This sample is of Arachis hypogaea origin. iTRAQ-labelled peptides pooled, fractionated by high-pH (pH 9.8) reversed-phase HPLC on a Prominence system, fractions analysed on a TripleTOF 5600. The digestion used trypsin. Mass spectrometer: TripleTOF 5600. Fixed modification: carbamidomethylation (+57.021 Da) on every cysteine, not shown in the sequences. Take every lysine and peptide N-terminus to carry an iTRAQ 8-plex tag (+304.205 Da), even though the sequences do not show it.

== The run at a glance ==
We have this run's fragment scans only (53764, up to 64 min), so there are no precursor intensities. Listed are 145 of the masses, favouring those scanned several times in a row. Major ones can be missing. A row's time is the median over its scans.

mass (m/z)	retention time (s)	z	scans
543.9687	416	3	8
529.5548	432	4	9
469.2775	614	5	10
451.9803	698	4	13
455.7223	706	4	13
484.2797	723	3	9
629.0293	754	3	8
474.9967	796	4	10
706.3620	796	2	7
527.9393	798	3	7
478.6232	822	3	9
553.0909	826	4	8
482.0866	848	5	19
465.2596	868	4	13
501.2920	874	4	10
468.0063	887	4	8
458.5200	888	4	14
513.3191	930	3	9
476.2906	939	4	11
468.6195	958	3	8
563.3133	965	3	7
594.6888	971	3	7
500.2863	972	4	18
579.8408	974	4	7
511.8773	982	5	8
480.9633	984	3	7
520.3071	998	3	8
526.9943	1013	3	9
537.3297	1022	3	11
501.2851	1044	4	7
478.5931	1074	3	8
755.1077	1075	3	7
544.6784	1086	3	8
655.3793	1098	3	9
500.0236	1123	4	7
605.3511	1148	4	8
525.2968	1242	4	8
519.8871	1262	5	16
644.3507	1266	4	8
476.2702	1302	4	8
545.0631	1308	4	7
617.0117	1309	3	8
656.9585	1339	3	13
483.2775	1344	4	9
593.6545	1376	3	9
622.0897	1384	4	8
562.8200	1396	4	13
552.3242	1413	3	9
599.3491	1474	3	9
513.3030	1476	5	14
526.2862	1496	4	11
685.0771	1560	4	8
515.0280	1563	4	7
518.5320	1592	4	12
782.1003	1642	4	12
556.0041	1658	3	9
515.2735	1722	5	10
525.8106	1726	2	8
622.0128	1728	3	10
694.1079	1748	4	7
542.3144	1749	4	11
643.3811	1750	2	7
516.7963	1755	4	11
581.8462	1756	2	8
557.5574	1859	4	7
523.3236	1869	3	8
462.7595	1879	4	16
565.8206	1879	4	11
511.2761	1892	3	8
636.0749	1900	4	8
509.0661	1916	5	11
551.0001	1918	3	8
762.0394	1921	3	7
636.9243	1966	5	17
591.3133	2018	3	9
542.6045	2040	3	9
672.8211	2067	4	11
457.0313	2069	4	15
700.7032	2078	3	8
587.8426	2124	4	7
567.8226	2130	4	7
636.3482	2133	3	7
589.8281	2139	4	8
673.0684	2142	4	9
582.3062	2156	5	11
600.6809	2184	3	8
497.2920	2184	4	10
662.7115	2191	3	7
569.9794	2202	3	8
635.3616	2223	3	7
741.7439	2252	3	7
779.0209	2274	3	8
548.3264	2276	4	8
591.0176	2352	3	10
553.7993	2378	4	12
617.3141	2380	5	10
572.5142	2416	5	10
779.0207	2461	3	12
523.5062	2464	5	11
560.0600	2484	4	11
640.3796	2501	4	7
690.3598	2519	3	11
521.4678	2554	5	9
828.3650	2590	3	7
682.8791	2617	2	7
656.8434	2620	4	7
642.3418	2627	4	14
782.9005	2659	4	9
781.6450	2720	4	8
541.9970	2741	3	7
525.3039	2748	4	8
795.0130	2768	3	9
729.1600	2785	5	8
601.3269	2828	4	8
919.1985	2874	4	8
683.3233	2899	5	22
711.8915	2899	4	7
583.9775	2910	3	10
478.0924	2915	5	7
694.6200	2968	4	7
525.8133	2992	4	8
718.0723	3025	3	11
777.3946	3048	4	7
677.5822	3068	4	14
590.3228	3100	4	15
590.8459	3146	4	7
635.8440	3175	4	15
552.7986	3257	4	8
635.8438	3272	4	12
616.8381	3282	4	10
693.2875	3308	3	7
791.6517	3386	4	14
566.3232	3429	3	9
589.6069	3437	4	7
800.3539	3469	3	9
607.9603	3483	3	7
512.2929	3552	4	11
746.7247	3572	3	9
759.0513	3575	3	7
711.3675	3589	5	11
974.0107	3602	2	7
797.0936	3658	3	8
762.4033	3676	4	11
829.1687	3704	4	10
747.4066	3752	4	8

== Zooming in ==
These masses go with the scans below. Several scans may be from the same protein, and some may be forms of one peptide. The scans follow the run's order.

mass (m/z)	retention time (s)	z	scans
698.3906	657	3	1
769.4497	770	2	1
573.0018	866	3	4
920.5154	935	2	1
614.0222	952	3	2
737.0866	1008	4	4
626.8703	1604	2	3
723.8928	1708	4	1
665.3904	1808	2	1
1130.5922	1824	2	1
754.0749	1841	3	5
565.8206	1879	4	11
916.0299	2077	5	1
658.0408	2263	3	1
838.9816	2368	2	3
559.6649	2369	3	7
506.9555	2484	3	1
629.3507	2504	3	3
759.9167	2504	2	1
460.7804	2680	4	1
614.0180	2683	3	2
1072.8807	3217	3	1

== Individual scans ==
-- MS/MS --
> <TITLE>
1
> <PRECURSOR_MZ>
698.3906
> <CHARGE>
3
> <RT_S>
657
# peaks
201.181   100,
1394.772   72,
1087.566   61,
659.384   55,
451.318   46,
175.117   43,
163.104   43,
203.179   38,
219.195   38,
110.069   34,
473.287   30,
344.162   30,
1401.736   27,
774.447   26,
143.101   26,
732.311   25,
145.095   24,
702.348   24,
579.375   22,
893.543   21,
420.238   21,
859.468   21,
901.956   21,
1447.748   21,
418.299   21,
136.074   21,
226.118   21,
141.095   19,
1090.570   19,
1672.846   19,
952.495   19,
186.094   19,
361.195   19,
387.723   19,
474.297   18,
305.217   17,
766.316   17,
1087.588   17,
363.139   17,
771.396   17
Fragment annotation:
* 387.72 = b4 2+
* 451.32 = y1
* 579.38 = y2
* 774.45 = b4
* 893.54 = y5
* 1087.57 = b7
* 1401.74 = b10
Possible sequences:
  TRPDTPDISNLQK, confident, 99%
Protein: K Homology domain-containing protein (Ahy_B01g051989, A0A445ANA6)

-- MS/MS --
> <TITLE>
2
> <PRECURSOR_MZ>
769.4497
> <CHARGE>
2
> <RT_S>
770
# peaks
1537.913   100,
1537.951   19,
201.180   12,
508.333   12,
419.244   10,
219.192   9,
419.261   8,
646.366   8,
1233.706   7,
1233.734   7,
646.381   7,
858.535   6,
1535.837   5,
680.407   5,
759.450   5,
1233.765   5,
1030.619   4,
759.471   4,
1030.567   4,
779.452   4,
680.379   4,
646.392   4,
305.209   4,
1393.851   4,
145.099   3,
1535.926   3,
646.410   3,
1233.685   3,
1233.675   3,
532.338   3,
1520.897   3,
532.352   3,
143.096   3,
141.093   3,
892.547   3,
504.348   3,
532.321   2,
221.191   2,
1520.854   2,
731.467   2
Fragment annotation:
* 419.26 = b1
* 504.35 = a2
* 508.33 = y2
* 532.34 = b2
* 646.38 = b3
* 680.38 = y4
* 731.47 = a4
* 759.47 = b4
* 779.45 = y5
* 858.54 = b5
* 892.55 = y6
* 1030.57 = b7
* 1537.91 = p
Possible sequences:
  NLNLVGDGK, confident, 99%
Protein: a variant or close relative of Stem 28 kDa glycoprotein (Ahy_B09g095017, A0A444XCQ6)

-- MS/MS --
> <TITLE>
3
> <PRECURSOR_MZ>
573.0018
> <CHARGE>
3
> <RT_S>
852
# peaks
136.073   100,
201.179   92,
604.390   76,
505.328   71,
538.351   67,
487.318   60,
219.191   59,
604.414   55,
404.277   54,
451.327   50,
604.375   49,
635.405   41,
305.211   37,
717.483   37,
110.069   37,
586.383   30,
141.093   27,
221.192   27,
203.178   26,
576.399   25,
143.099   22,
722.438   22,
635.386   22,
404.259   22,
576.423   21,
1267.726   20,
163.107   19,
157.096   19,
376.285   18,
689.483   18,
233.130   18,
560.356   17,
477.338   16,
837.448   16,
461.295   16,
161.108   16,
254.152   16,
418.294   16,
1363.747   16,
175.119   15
Fragment annotation:
* 136.07 = imm(Y)
* 305.21 = intact tag
* 376.29 = a1
* 404.28 = b1
* 451.33 = y1
* 477.34 = a2
* 487.32 = b2-H2O
* 505.33 = b2
* 538.35 = y2
* 576.40 = a3
* 586.38 = b3-H2O
* 604.39 = b3
* 635.41 = y3
* 689.48 = a4
* 717.48 = b4
* 722.44 = y4
* 837.45 = y5
Possible sequences:
  VTVIYDSPSK, confident, 99%
Protein: Legume lectin domain-containing protein (Ahy_A09g041435, A0A445BCS5)

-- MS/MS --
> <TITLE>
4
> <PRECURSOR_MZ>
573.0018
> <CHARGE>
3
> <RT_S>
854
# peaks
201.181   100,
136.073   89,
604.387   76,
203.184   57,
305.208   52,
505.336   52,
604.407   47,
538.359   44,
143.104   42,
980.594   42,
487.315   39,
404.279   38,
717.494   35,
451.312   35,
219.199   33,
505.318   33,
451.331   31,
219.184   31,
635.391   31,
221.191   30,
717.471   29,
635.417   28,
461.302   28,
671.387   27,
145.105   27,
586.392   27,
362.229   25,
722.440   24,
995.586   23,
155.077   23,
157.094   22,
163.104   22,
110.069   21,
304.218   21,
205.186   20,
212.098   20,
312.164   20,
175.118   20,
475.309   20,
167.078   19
Same precursor as scan 3 and at about the same time. Shared peaks include that scan's b1, b2, b4, y2, y3 and y4.
Fragment annotation:
* 136.07 = imm(Y)
* 404.28 = b1
* 451.31 = y1
* 487.32 = b2-H2O
* 505.34 = b2
* 538.36 = y2
* 586.39 = b3-H2O
* 604.41 = b3
* 635.39 = y3
* 717.47 = b4
* 722.44 = y4
* 995.59 = b6
Possible sequences:
  VTVIYDSPSK, confident, 99%
Protein: Legume lectin domain-containing protein (Ahy_A09g041435, A0A445BCS5)

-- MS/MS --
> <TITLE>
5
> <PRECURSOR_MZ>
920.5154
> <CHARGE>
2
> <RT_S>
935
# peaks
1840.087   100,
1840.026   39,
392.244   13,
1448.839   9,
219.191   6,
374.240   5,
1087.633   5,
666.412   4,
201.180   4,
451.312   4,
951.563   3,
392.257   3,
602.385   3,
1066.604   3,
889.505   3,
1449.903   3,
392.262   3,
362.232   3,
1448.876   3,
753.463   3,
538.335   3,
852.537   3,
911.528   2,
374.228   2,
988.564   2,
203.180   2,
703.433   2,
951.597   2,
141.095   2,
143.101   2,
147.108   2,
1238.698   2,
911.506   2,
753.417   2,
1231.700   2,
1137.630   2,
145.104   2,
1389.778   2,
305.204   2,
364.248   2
Fragment annotation:
* 364.25 = a1
* 392.24 = b1
* 451.31 = y1
* 602.39 = b3
* 666.41 = y4
* 703.43 = b4
* 889.51 = b6
* 911.53 = p-H2O 2+
* 951.56 = y7
* 988.56 = b7
* 1066.60 = y8
* 1087.63 = b8
* 1137.63 = y9
* 1231.70 = b10
* 1238.70 = y10
* 1389.78 = b12
* 1448.84 = y12
Possible sequences:
  SPITADVVSGASK, confident, 99%
Protein: Peptidase S9 prolyl oligopeptidase catalytic domain-containing protein (Ahy_B01g052354, A0A445APC2)

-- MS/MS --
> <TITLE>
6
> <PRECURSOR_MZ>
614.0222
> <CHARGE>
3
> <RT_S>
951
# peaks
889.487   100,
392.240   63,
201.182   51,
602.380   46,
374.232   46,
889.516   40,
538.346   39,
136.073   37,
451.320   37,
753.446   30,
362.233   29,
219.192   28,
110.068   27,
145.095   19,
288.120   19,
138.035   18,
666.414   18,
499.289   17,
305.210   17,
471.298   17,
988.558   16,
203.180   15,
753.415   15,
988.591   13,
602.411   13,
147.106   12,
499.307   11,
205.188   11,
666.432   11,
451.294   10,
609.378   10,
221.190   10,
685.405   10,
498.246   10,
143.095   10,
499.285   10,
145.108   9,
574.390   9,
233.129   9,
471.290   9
Same neutral mass as scan 5, at another charge and at about the same time. Recurring here: that scan's b1, b3, b6, b7, y1 and y4.
Fragment annotation:
* 288.12 = int(TAD)
* 305.21 = intact tag
* 392.24 = b1
* 451.32 = y1
* 471.29 = b2-H2O
* 538.35 = y2
* 574.39 = a3
* 602.38 = b3
* 609.38 = y3
* 666.41 = y4
* 685.41 = b4-H2O
* 753.45 = y5
* 889.49 = b6
* 988.56 = b7
Possible sequences:
  SPITADVVSGASK, confident, 99%
Protein: Peptidase S9 prolyl oligopeptidase catalytic domain-containing protein (Ahy_B01g052354, A0A445APC2)

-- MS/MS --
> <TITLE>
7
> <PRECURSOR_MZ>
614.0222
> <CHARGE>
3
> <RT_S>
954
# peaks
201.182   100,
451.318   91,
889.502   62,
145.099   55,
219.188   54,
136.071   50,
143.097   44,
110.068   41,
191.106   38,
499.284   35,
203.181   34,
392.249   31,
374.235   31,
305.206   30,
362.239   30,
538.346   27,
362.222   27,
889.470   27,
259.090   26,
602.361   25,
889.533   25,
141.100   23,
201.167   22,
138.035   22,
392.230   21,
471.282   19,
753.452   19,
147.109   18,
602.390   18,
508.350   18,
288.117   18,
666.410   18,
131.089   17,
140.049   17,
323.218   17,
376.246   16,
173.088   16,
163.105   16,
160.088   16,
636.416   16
The same precursor as scan 6 and at about the same time. The peaks in common include that scan's b1, b3, b6, y1, y2, y4 and y5.
Fragment annotation:
* 305.21 = y3 2+
* 392.25 = b1
* 451.32 = y1
* 471.28 = b2-H2O
* 538.35 = y2
* 602.39 = b3
* 666.41 = y4
* 753.45 = y5
* 889.50 = b6
Possible sequences:
  SPITADVVSGASK, confident, 99%
Protein: Peptidase S9 prolyl oligopeptidase catalytic domain-containing protein (Ahy_B01g052354, A0A445APC2)

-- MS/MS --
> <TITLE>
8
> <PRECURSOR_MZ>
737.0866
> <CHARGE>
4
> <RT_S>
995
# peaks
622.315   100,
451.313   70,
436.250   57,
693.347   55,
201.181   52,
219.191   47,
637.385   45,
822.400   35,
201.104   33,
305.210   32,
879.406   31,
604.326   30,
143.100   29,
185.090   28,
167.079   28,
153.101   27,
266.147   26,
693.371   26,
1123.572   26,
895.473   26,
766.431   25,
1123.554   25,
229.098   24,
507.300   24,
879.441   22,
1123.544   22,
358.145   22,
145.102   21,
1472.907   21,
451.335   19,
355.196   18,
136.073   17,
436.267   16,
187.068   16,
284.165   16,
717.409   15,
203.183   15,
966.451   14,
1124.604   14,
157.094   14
Fragment annotation:
* 185.09 = int(PS)
* 201.10 = int(PM-CO)
* 229.10 = int(PM)
* 305.21 = intact tag
* 355.20 = int(PSVA)
* 358.15 = int(PME)
* 436.25 = b1
* 451.31 = y1
* 507.30 = b2
* 622.32 = b3
* 637.39 = y3
* 693.35 = b4
* 766.43 = y4
* 822.40 = b5
* 879.41 = b6
* 895.47 = y5
* 966.45 = b7
* 1123.55 = y7
Possible sequences:
  MADAEGSSN(+0.98)GGGEPSVAPMEEGEK, leaning, 70%
  MADAEGSSNGGGEPSVAPMEEGEK picked at isotope +1, doubtful, 15%
  something unlisted, doubtful, 15%
The extra dalton could be deamidation or an isotope peak.
Protein: Ubiquitin carboxyl-terminal hydrolase (UCH6, M4T4B0)

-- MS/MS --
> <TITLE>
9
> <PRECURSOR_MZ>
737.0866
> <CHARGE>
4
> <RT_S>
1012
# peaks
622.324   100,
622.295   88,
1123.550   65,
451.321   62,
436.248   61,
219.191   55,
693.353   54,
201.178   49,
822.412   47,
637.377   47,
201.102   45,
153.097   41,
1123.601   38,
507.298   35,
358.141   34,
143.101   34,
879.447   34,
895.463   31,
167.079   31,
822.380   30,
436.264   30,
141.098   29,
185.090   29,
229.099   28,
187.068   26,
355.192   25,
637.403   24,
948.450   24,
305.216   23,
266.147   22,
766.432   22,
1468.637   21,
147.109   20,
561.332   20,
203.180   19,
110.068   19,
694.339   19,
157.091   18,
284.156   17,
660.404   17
Fragment annotation:
* 305.22 = intact tag
* 436.25 = b1
* 451.32 = y1
* 507.30 = b2
* 622.32 = b3
* 637.38 = y3
* 693.35 = b4
* 766.43 = y4
* 822.41 = b5
* 895.46 = y5
* 948.45 = b7-H2O
* 1123.55 = y7
* 1468.64 = b13
Possible sequences:
  MADAEGSSN(+0.98)GGGEPSVAPMEEGEK, leaning, 70%
  MADAEGSSNGGGEPSVAPMEEGEK picked at isotope +1, doubtful, 5%
  something unlisted, doubtful, 25%
The extra dalton could be deamidation or an isotope peak.
Protein: Ubiquitin carboxyl-terminal hydrolase (UCH6, M4T4B0), if the peptide is right

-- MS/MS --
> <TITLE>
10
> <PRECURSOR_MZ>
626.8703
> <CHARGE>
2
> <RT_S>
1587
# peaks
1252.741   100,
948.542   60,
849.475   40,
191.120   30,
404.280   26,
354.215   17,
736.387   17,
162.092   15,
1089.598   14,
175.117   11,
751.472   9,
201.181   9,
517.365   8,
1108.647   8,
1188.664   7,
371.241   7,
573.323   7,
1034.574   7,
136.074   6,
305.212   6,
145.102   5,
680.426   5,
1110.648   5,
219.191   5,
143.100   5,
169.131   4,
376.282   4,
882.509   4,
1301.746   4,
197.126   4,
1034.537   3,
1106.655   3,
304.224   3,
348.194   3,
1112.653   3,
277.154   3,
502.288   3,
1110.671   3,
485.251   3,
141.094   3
Fragment annotation:
* 136.07 = imm(Y)
* 175.12 = y1
* 305.21 = intact tag
* 348.19 = int(LYA)
* 354.22 = y3-NH3
* 371.24 = y3
* 376.28 = a1
* 404.28 = b1
* 485.25 = y4-NH3
* 502.29 = y4
* 517.37 = b2
* 573.32 = y5
* 680.43 = b3
* 736.39 = y6
* 751.47 = b4
* 849.48 = y7
* 882.51 = b5
* 1252.74 = p
Possible sequences:
  VLYAMPVR, confident, 99%
Protein: Legume lectin domain-containing protein (Ahy_A09g041435, A0A445BCS5)

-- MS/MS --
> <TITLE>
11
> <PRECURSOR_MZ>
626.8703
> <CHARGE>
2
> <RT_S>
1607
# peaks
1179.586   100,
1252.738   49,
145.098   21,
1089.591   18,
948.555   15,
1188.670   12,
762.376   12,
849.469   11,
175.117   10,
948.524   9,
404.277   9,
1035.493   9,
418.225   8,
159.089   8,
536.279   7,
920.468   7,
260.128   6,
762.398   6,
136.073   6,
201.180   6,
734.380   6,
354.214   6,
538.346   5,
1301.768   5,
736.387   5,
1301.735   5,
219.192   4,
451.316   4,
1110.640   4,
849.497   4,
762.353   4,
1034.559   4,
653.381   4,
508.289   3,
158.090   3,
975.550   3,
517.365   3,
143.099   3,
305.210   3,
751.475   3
The same precursor as scan 10 and at about the same time. Shared peaks include scan 10's b1, b2, b4, y1, y6 and y7.
Fragment annotation:
* 136.07 = imm(Y)
* 158.09 = y1-NH3
* 175.12 = y1
* 354.21 = y3-NH3
* 404.28 = b1
* 517.37 = b2
* 736.39 = y6
* 751.48 = b4
* 849.47 = y7
* 1252.74 = p
Possible sequences:
  VLYAMPVR, fairly confident, 90%
Protein: Legume lectin domain-containing protein (Ahy_A09g041435, A0A445BCS5)

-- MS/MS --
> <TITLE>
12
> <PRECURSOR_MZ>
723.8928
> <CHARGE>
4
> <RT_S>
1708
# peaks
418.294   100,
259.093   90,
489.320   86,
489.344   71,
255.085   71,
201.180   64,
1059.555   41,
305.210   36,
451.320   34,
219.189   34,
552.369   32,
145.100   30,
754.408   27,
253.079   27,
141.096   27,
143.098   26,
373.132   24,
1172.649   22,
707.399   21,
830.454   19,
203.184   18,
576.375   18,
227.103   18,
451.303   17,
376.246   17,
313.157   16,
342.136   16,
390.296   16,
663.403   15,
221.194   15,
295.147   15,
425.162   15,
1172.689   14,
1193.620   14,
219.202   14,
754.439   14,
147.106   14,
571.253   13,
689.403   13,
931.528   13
Fragment annotation:
* 390.30 = a1
* 418.29 = b1
* 451.32 = y1
* 552.37 = y2
* 754.44 = y4
* 830.45 = b5
* 1059.56 = b7
* 1172.65 = b8
* 1193.62 = y22-H2O 2+
Possible sequences:
  IAPEDTQIPAGSIGGGTLGVSDTK, fairly confident, 90%
Protein: Legume lectin domain-containing protein (Ahy_A09g041435, A0A445BCS5)

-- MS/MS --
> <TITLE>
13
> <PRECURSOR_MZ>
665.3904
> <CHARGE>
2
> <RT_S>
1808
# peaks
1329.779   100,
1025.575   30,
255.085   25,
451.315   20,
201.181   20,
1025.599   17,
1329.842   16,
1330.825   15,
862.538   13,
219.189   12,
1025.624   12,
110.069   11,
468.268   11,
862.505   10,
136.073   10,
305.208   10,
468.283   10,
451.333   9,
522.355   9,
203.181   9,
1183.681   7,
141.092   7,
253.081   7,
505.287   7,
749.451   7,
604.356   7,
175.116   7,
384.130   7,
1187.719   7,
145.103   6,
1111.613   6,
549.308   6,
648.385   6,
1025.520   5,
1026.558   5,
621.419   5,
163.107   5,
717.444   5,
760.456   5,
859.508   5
Fragment annotation:
* 136.07 = imm(Y)
* 175.12 = y1
* 305.21 = intact tag
* 468.28 = b1
* 549.31 = y4
* 648.39 = y5
* 862.51 = y7
Possible sequences:
  YLTVQFVR, fairly confident, 90%
Protein: Ubiquitin carboxyl-terminal hydrolase (UCH6, M4T4B0)

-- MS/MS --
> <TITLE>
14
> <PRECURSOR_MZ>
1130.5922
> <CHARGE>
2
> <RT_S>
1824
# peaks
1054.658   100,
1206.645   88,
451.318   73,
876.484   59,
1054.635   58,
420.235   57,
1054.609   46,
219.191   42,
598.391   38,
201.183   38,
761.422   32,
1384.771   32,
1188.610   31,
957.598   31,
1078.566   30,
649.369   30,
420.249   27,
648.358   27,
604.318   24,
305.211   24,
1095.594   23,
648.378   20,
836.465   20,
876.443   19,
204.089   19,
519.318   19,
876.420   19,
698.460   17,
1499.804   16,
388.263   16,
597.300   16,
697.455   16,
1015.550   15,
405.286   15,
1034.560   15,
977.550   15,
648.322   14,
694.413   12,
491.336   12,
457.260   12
Fragment annotation:
* 305.21 = intact tag
* 420.24 = b1
* 451.32 = y1
* 519.32 = b2
* 598.39 = y2
* 648.36 = b3
* 697.46 = y3
* 761.42 = b4
* 1054.64 = y6
* 1078.57 = b7
* 1188.61 = b8-H2O
* 1384.77 = y9
* 1499.80 = y10
Possible sequences:
  DVEIDTTQPPYVFK, confident, 99%
Protein: Ubiquitin carboxyl-terminal hydrolase (UCH6, M4T4B0)

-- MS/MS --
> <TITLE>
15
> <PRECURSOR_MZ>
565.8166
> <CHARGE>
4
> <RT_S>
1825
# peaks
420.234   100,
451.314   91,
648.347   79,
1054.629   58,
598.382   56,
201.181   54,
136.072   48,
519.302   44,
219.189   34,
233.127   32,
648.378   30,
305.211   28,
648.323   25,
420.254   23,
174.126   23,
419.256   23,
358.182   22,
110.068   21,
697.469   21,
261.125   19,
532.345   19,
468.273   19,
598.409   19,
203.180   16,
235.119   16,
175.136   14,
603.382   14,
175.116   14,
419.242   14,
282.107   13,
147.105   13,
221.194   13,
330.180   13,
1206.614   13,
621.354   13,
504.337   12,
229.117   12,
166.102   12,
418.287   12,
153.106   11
The same neutral mass as scan 14, in a different charge state and at about the same time. Shared peaks include scan 14's b1, b3, y1, y2, y3 and y6.
Fragment annotation:
* 136.07 = imm(Y)
* 229.12 = int(VE)
* 305.21 = intact tag
* 420.23 = b1
* 451.31 = y1
* 519.30 = b2
* 598.38 = y2
* 648.35 = b3
* 697.47 = y3
* 1054.63 = y6
* 1206.61 = b8
Possible sequences:
  DVEIDTTQPPYVFK, confident, 99%
Protein: Ubiquitin carboxyl-terminal hydrolase (UCH6, M4T4B0)

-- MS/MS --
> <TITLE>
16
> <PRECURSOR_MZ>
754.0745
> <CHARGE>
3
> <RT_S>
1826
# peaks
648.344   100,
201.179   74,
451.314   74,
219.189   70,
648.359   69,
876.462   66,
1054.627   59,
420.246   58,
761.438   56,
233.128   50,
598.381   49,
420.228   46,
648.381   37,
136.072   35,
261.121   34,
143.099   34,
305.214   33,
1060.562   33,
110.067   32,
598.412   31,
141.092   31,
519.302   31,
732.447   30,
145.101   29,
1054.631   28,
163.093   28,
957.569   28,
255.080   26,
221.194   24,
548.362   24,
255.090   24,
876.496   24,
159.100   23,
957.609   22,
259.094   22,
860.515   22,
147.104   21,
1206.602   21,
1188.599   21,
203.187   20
The same neutral mass as scan 14, at another charge and at about the same time. Shared peaks include scan 14's b1, b3, b4, y1, y2 and y6.
Fragment annotation:
* 233.13 = int(PY-CO)
* 261.12 = int(PY)
* 305.21 = intact tag
* 420.25 = b1
* 451.31 = y1
* 519.30 = b2
* 598.38 = y2
* 648.34 = b3
* 761.44 = b4
* 860.52 = y4
* 876.46 = b5
* 957.57 = y5
* 1054.63 = y6
* 1060.56 = b7-H2O
* 1188.60 = b8-H2O
* 1206.60 = b8
Possible sequences:
  DVEIDTTQPPYVFK, confident, 99%
Protein: Ubiquitin carboxyl-terminal hydrolase (UCH6, M4T4B0)

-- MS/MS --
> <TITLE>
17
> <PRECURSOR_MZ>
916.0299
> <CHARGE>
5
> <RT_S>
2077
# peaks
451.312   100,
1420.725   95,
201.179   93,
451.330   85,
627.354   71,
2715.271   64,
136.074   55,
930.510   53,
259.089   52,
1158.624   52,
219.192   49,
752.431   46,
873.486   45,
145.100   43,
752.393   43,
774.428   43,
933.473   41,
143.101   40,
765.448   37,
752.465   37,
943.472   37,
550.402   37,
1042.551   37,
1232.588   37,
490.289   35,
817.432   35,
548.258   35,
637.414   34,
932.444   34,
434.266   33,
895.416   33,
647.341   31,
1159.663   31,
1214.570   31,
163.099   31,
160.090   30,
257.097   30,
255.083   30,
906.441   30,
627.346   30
Fragment annotation:
* 136.07 = imm(Y)
* 451.31 = y1
* 490.29 = b3
* 627.35 = b4
* 637.41 = y3
* 752.39 = b12-H2O 2+
* 752.43 = y4
* 774.43 = b5
* 873.49 = b6
* 930.51 = b7
* 943.47 = b15 2+
* 1158.62 = b9
* 1420.73 = b11
Possible sequences:
  GAGHFVGVEFDTYSNSEYNDPPTDHVGIDVNSVDSVK, fairly confident, 90%
Protein: Legume lectin domain-containing protein (Ahy_A09g041435, A0A445BCS5)

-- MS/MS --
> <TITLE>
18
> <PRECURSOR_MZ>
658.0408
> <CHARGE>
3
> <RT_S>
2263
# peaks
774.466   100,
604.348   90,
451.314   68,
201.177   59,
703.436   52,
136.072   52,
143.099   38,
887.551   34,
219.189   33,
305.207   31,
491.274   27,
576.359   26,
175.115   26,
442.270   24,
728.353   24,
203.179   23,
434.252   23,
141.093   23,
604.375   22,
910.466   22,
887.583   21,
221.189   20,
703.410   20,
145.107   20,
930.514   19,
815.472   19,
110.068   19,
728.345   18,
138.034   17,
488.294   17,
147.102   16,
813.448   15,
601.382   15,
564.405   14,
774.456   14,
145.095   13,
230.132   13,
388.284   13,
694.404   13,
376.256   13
Fragment annotation:
* 434.25 = b1
* 451.31 = y1
* 491.27 = b2
* 576.36 = a3
* 694.40 = y3
* 703.44 = b4
* 774.47 = b5
* 887.55 = b6
Possible sequences:
  EGLVALVEYNEK, confident, 99%
Protein: 5-amino-6-(5-phosphoribosylamino)uracil reductase (Ahy_A04g018028, A0A445DCR2)

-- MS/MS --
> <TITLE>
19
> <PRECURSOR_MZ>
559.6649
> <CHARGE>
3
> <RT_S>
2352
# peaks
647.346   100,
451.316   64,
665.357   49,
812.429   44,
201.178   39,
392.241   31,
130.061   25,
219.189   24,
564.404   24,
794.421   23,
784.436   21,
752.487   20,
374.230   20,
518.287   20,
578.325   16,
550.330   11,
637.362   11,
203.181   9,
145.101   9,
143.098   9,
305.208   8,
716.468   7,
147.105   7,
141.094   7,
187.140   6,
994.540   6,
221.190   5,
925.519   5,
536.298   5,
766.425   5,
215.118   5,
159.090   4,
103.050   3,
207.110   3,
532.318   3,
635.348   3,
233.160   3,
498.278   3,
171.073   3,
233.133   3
Fragment annotation:
* 159.09 = imm(W)
* 392.24 = b1
* 451.32 = y1
* 550.33 = y7 2+
* 564.40 = y2
* 578.33 = b2
* 637.36 = a3
* 647.35 = b3-H2O
* 665.36 = b3
* 752.49 = y4
* 784.44 = a4
* 794.42 = b4-H2O
* 812.43 = b4
* 925.52 = b5
* 994.54 = b6-H2O
Possible sequences:
  SWSFISTLK, confident, 99%
Protein: Legume lectin domain-containing protein (Ahy_A09g041435, A0A445BCS5)

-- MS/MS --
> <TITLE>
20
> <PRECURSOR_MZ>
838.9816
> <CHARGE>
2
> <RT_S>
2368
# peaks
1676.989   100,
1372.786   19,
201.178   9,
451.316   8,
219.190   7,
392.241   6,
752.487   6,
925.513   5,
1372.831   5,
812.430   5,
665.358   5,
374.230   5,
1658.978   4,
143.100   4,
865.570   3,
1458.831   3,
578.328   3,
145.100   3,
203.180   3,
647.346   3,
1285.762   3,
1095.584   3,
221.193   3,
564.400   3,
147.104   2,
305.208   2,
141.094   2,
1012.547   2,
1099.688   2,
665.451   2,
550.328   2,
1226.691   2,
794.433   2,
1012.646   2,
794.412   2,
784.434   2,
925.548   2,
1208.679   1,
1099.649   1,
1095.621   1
The same neutral mass as scan 19, in a different charge state and at about the same time. Recurring here: scan 19's b2, b3, b4, b5, y1, y2, y4 and y7 2+.
Fragment annotation:
* 392.24 = b1
* 451.32 = y1
* 550.33 = y7 2+
* 564.40 = y2
* 578.33 = b2
* 647.35 = b3-H2O
* 665.36 = b3
* 665.45 = y3
* 752.49 = y4
* 784.43 = a4
* 794.41 = b4-H2O
* 812.43 = b4
* 865.57 = y5
* 925.51 = b5
* 1012.55 = b6
* 1012.65 = y6
* 1095.58 = b7-H2O
* 1099.65 = y7
* 1208.68 = b8-H2O
* 1226.69 = b8
* 1285.76 = y8
* 1676.99 = p
Possible sequences:
  SWSFISTLK, confident, 99%
Protein: Legume lectin domain-containing protein (Ahy_A09g041435, A0A445BCS5)

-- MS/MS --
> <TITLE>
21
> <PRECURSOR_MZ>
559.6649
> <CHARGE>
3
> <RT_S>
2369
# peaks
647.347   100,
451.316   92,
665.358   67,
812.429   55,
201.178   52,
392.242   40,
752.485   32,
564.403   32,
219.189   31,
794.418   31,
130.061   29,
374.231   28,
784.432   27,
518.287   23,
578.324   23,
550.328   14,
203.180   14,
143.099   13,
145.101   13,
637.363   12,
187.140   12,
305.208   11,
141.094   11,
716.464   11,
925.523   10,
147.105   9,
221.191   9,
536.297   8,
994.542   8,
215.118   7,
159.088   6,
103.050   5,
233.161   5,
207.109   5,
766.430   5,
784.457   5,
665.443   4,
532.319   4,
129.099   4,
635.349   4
The same precursor as scan 19 and at about the same time. The peaks in common include scan 19's b2, b3, b4, b5, y1, y2, y4 and y7 2+.
Fragment annotation:
* 392.24 = b1
* 451.32 = y1
* 550.33 = y7 2+
* 564.40 = y2
* 578.32 = b2
* 637.36 = a3
* 647.35 = b3-H2O
* 665.36 = b3
* 665.44 = y3
* 752.49 = y4
* 784.43 = a4
* 794.42 = b4-H2O
* 812.43 = b4
* 925.52 = b5
* 994.54 = b6-H2O
Possible sequences:
  SWSFISTLK, confident, 99%
Protein: Legume lectin domain-containing protein (Ahy_A09g041435, A0A445BCS5)

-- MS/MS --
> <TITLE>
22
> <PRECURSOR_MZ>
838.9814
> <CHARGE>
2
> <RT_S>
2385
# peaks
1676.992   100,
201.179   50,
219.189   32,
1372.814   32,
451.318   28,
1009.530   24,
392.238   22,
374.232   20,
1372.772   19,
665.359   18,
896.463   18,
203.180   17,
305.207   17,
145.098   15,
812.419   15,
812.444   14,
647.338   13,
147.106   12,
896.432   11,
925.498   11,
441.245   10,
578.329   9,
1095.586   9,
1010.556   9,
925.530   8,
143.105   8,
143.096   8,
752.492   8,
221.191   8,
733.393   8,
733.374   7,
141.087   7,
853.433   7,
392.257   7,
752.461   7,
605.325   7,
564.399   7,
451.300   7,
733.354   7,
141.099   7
Same precursor as scan 20 and at about the same time. The peaks in common include scan 20's b1, b2, b3, b4, b5, y1, y2 and y4.
Fragment annotation:
* 392.24 = b1
* 451.32 = y1
* 564.40 = y2
* 578.33 = b2
* 647.34 = b3-H2O
* 665.36 = b3
* 752.49 = y4
* 812.42 = b4
* 925.50 = b5
* 1095.59 = b7-H2O
Possible sequences:
  SWSFISTLK, confident, 99%
Protein: Legume lectin domain-containing protein (Ahy_A09g041435, A0A445BCS5)

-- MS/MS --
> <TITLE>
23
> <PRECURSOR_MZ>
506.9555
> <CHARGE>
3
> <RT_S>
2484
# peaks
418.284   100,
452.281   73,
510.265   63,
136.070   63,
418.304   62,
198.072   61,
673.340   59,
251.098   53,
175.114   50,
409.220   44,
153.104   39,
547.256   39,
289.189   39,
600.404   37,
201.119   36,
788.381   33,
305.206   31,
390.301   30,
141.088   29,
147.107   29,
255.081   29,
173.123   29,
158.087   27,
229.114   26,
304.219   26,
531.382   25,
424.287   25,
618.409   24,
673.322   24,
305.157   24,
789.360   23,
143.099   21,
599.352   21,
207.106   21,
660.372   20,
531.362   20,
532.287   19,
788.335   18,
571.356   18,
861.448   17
Fragment annotation:
* 305.16 = y2-NH3
* 390.30 = a1
* 409.22 = y3
* 418.30 = b1
* 510.27 = y4
* 531.38 = b2
* 600.40 = b3-H2O
* 618.41 = b3
* 673.32 = y5
Possible sequences:
  ILSLDYTSFR, confident, 99%
Protein: G3BP-like protein (Ahy_A03g010828, A0A445DNN3)

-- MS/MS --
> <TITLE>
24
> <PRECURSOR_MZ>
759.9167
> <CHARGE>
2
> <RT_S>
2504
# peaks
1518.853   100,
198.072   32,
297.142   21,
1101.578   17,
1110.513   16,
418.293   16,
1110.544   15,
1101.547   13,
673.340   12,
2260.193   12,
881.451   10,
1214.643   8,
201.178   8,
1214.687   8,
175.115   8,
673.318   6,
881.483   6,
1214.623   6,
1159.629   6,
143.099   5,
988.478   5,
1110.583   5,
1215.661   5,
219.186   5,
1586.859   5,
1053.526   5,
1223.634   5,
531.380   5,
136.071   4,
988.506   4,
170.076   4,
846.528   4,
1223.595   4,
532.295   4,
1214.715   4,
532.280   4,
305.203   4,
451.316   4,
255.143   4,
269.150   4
Fragment annotation:
* 418.29 = b1
* 531.38 = b2
* 673.34 = y5
* 846.53 = b5
* 988.48 = y8
* 1101.55 = y9
* 1518.85 = p
Possible sequences:
  ILSLDYTSFR, fairly confident, 90%
Protein: G3BP-like protein (Ahy_A03g010828, A0A445DNN3)

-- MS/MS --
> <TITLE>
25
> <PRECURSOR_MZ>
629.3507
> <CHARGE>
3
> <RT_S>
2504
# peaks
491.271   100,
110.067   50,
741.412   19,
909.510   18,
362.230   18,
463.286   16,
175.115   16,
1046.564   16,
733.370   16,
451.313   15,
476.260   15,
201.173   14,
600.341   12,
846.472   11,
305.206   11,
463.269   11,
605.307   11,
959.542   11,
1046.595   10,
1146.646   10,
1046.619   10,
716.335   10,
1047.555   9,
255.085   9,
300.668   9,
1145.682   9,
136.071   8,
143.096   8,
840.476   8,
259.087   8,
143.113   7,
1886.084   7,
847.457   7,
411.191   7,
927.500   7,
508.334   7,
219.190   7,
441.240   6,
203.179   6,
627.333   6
Fragment annotation:
* 175.12 = y1
* 362.23 = b1
* 463.29 = a2
* 476.26 = y4
* 491.27 = b2
* 600.34 = a3
* 605.31 = y5
* 716.34 = y6-NH3
* 733.37 = y6
* 741.41 = b4
* 840.48 = b5
* 847.46 = b13-H2O 2+
* 909.51 = b6-H2O
* 927.50 = b6
* 959.54 = y8
* 1046.56 = y9
Possible sequences:
  GEHLVSLIQEGLMR, confident, 99%
Protein: acyl-CoA hydrolase (Ahy_A04g018271, A0A445DDC6)

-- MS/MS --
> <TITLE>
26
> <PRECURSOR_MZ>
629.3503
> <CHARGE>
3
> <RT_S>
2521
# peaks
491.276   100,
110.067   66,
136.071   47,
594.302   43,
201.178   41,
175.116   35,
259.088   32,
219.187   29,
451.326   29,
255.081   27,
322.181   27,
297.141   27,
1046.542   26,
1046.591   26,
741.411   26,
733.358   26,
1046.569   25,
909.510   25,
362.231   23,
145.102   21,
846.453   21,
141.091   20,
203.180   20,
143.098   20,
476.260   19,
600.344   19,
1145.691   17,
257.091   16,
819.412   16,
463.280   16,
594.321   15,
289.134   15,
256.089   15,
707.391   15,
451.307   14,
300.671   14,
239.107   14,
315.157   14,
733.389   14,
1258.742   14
The same precursor as scan 25 and at about the same time. The peaks in common include scan 25's b1, b2, b4, y1, y4, y6 and y9.
Fragment annotation:
* 175.12 = y1
* 289.13 = y2-NH3
* 362.23 = b1
* 463.28 = a2
* 476.26 = y4
* 491.28 = b2
* 600.34 = a3
* 733.36 = y6
* 741.41 = b4
* 846.45 = y7
* 909.51 = b6-H2O
* 1046.57 = y9
* 1258.74 = y11
Possible sequences:
  GEHLVSLIQEGLMR, confident, 99%
Protein: acyl-CoA hydrolase (Ahy_A04g018271, A0A445DDC6)

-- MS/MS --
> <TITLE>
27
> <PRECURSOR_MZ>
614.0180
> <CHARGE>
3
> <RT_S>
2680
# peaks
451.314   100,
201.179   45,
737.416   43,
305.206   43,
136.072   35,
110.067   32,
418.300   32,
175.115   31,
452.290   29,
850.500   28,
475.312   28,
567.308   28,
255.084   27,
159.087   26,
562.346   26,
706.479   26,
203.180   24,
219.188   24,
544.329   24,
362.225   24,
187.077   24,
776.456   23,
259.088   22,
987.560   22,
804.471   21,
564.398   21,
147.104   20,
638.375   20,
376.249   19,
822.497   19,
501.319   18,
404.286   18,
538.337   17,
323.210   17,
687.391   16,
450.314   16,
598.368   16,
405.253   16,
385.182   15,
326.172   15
Fragment annotation:
* 451.31 = y1
* 564.40 = y2
* 567.31 = b2
* 706.48 = y4
* 737.42 = b4
* 850.50 = b5
* 987.56 = b6
Possible sequences:
  FDAVIHFAALK, confident, 99%
Protein: UDP-glucose 4-epimerase (Ahy_A03g012521, A0A445DTQ4)

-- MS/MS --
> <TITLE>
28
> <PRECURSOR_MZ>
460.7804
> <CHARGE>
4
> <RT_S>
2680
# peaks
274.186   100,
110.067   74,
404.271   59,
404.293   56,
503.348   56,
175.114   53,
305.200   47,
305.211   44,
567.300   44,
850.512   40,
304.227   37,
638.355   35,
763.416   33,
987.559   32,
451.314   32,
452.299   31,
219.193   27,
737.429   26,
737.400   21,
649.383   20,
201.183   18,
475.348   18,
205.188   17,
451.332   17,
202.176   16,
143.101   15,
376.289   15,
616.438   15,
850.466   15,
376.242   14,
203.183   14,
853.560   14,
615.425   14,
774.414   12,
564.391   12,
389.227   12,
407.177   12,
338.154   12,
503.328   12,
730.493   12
The same neutral mass as scan 27, in a different charge state and at about the same time. The peaks in common include that scan's b2, b4, b5, b6 and y1.
Fragment annotation:
* 274.19 = y2-NH3 2+
* 451.31 = y1
* 567.30 = b2
* 638.36 = b3
* 737.40 = b4
* 850.51 = b5
* 853.56 = y5
* 987.56 = b6
Possible sequences:
  FDAVIHFAALK, fairly confident, 95%
Protein: UDP-glucose 4-epimerase (Ahy_A03g012521, A0A445DTQ4)

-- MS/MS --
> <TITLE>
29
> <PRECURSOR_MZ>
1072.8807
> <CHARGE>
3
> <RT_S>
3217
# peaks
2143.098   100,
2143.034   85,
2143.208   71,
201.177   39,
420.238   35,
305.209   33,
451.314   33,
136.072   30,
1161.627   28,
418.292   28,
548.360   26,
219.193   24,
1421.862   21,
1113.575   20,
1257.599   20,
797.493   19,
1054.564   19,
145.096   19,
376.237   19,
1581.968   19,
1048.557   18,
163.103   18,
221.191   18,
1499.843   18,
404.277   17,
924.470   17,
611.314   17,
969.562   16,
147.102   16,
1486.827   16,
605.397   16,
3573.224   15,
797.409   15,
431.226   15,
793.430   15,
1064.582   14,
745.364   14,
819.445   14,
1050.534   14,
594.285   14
Fragment annotation: none
Possible sequences: no confident match

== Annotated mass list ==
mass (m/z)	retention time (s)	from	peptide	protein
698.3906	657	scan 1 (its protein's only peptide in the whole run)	TRPDTPDISNLQK	K Homology domain-containing protein (A0A445ANA6) (rests on one peptide)
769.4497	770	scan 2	NLNLVGDGK	a variant or close relative of Stem 28 kDa glycoprotein (A0A444XCQ6)
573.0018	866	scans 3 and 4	VTVIYDSPSK	Legume lectin domain-containing protein (A0A445BCS5)
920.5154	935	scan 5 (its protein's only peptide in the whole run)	SPITADVVSGASK	Peptidase S9 prolyl oligopeptidase catalytic domain-containing protein (A0A445APC2) (rests on one peptide)
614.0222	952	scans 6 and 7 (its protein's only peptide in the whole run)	SPITADVVSGASK	Peptidase S9 prolyl oligopeptidase catalytic domain-containing protein (A0A445APC2) (rests on one peptide)
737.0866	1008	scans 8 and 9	MADAEGSSN(+0.98)GGGEPSVAPMEEGEK (uncertain)	UCH6, if the peptide is right
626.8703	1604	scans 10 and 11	VLYAMPVR	Legume lectin domain-containing protein (A0A445BCS5)
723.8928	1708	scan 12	IAPEDTQIPAGSIGGGTLGVSDTK	Legume lectin domain-containing protein (A0A445BCS5)
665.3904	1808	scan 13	YLTVQFVR	UCH6
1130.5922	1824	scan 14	DVEIDTTQPPYVFK	UCH6
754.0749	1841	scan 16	DVEIDTTQPPYVFK	UCH6
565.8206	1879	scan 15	DVEIDTTQPPYVFK	UCH6
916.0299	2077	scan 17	GAGHFVGVEFDTYSNSEYNDPPTDHVGIDVNSVDSVK	Legume lectin domain-containing protein (A0A445BCS5)
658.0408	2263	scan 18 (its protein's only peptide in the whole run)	EGLVALVEYNEK	5-amino-6-(5-phosphoribosylamino)uracil reductase (A0A445DCR2) (rests on one peptide)
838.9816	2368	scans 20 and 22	SWSFISTLK	Legume lectin domain-containing protein (A0A445BCS5)
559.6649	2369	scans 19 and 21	SWSFISTLK	Legume lectin domain-containing protein (A0A445BCS5)
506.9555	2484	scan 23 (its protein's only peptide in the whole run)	ILSLDYTSFR	G3BP-like protein (A0A445DNN3) (rests on one peptide)
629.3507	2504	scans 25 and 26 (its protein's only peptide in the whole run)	GEHLVSLIQEGLMR	acyl-CoA hydrolase (A0A445DDC6) (rests on one peptide)
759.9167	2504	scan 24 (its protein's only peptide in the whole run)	ILSLDYTSFR	G3BP-like protein (A0A445DNN3) (rests on one peptide)
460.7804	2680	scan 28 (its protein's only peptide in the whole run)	FDAVIHFAALK	UDP-glucose 4-epimerase (A0A445DTQ4) (rests on one peptide)
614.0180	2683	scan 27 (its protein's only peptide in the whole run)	FDAVIHFAALK	UDP-glucose 4-epimerase (A0A445DTQ4) (rests on one peptide)
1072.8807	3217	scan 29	unknown	-

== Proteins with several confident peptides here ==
- Scans 3, 4, 10, 11, 12, 17, 19, 20, 21 and 22: 5 peptides of Legume lectin domain-containing protein (Ahy_A09g041435, A0A445BCS5). These scans cover residues 69-76, 112-172, 474-483 and 533-541 of its 558 residues.
- Scans 8, 13, 14, 15 and 16: 3 peptides of Ubiquitin carboxyl-terminal hydrolase (UCH6, M4T4B0). These scans cover residues 15-28, 303-310 and 380-403 of its 480 residues. Scan 9 may belong here too.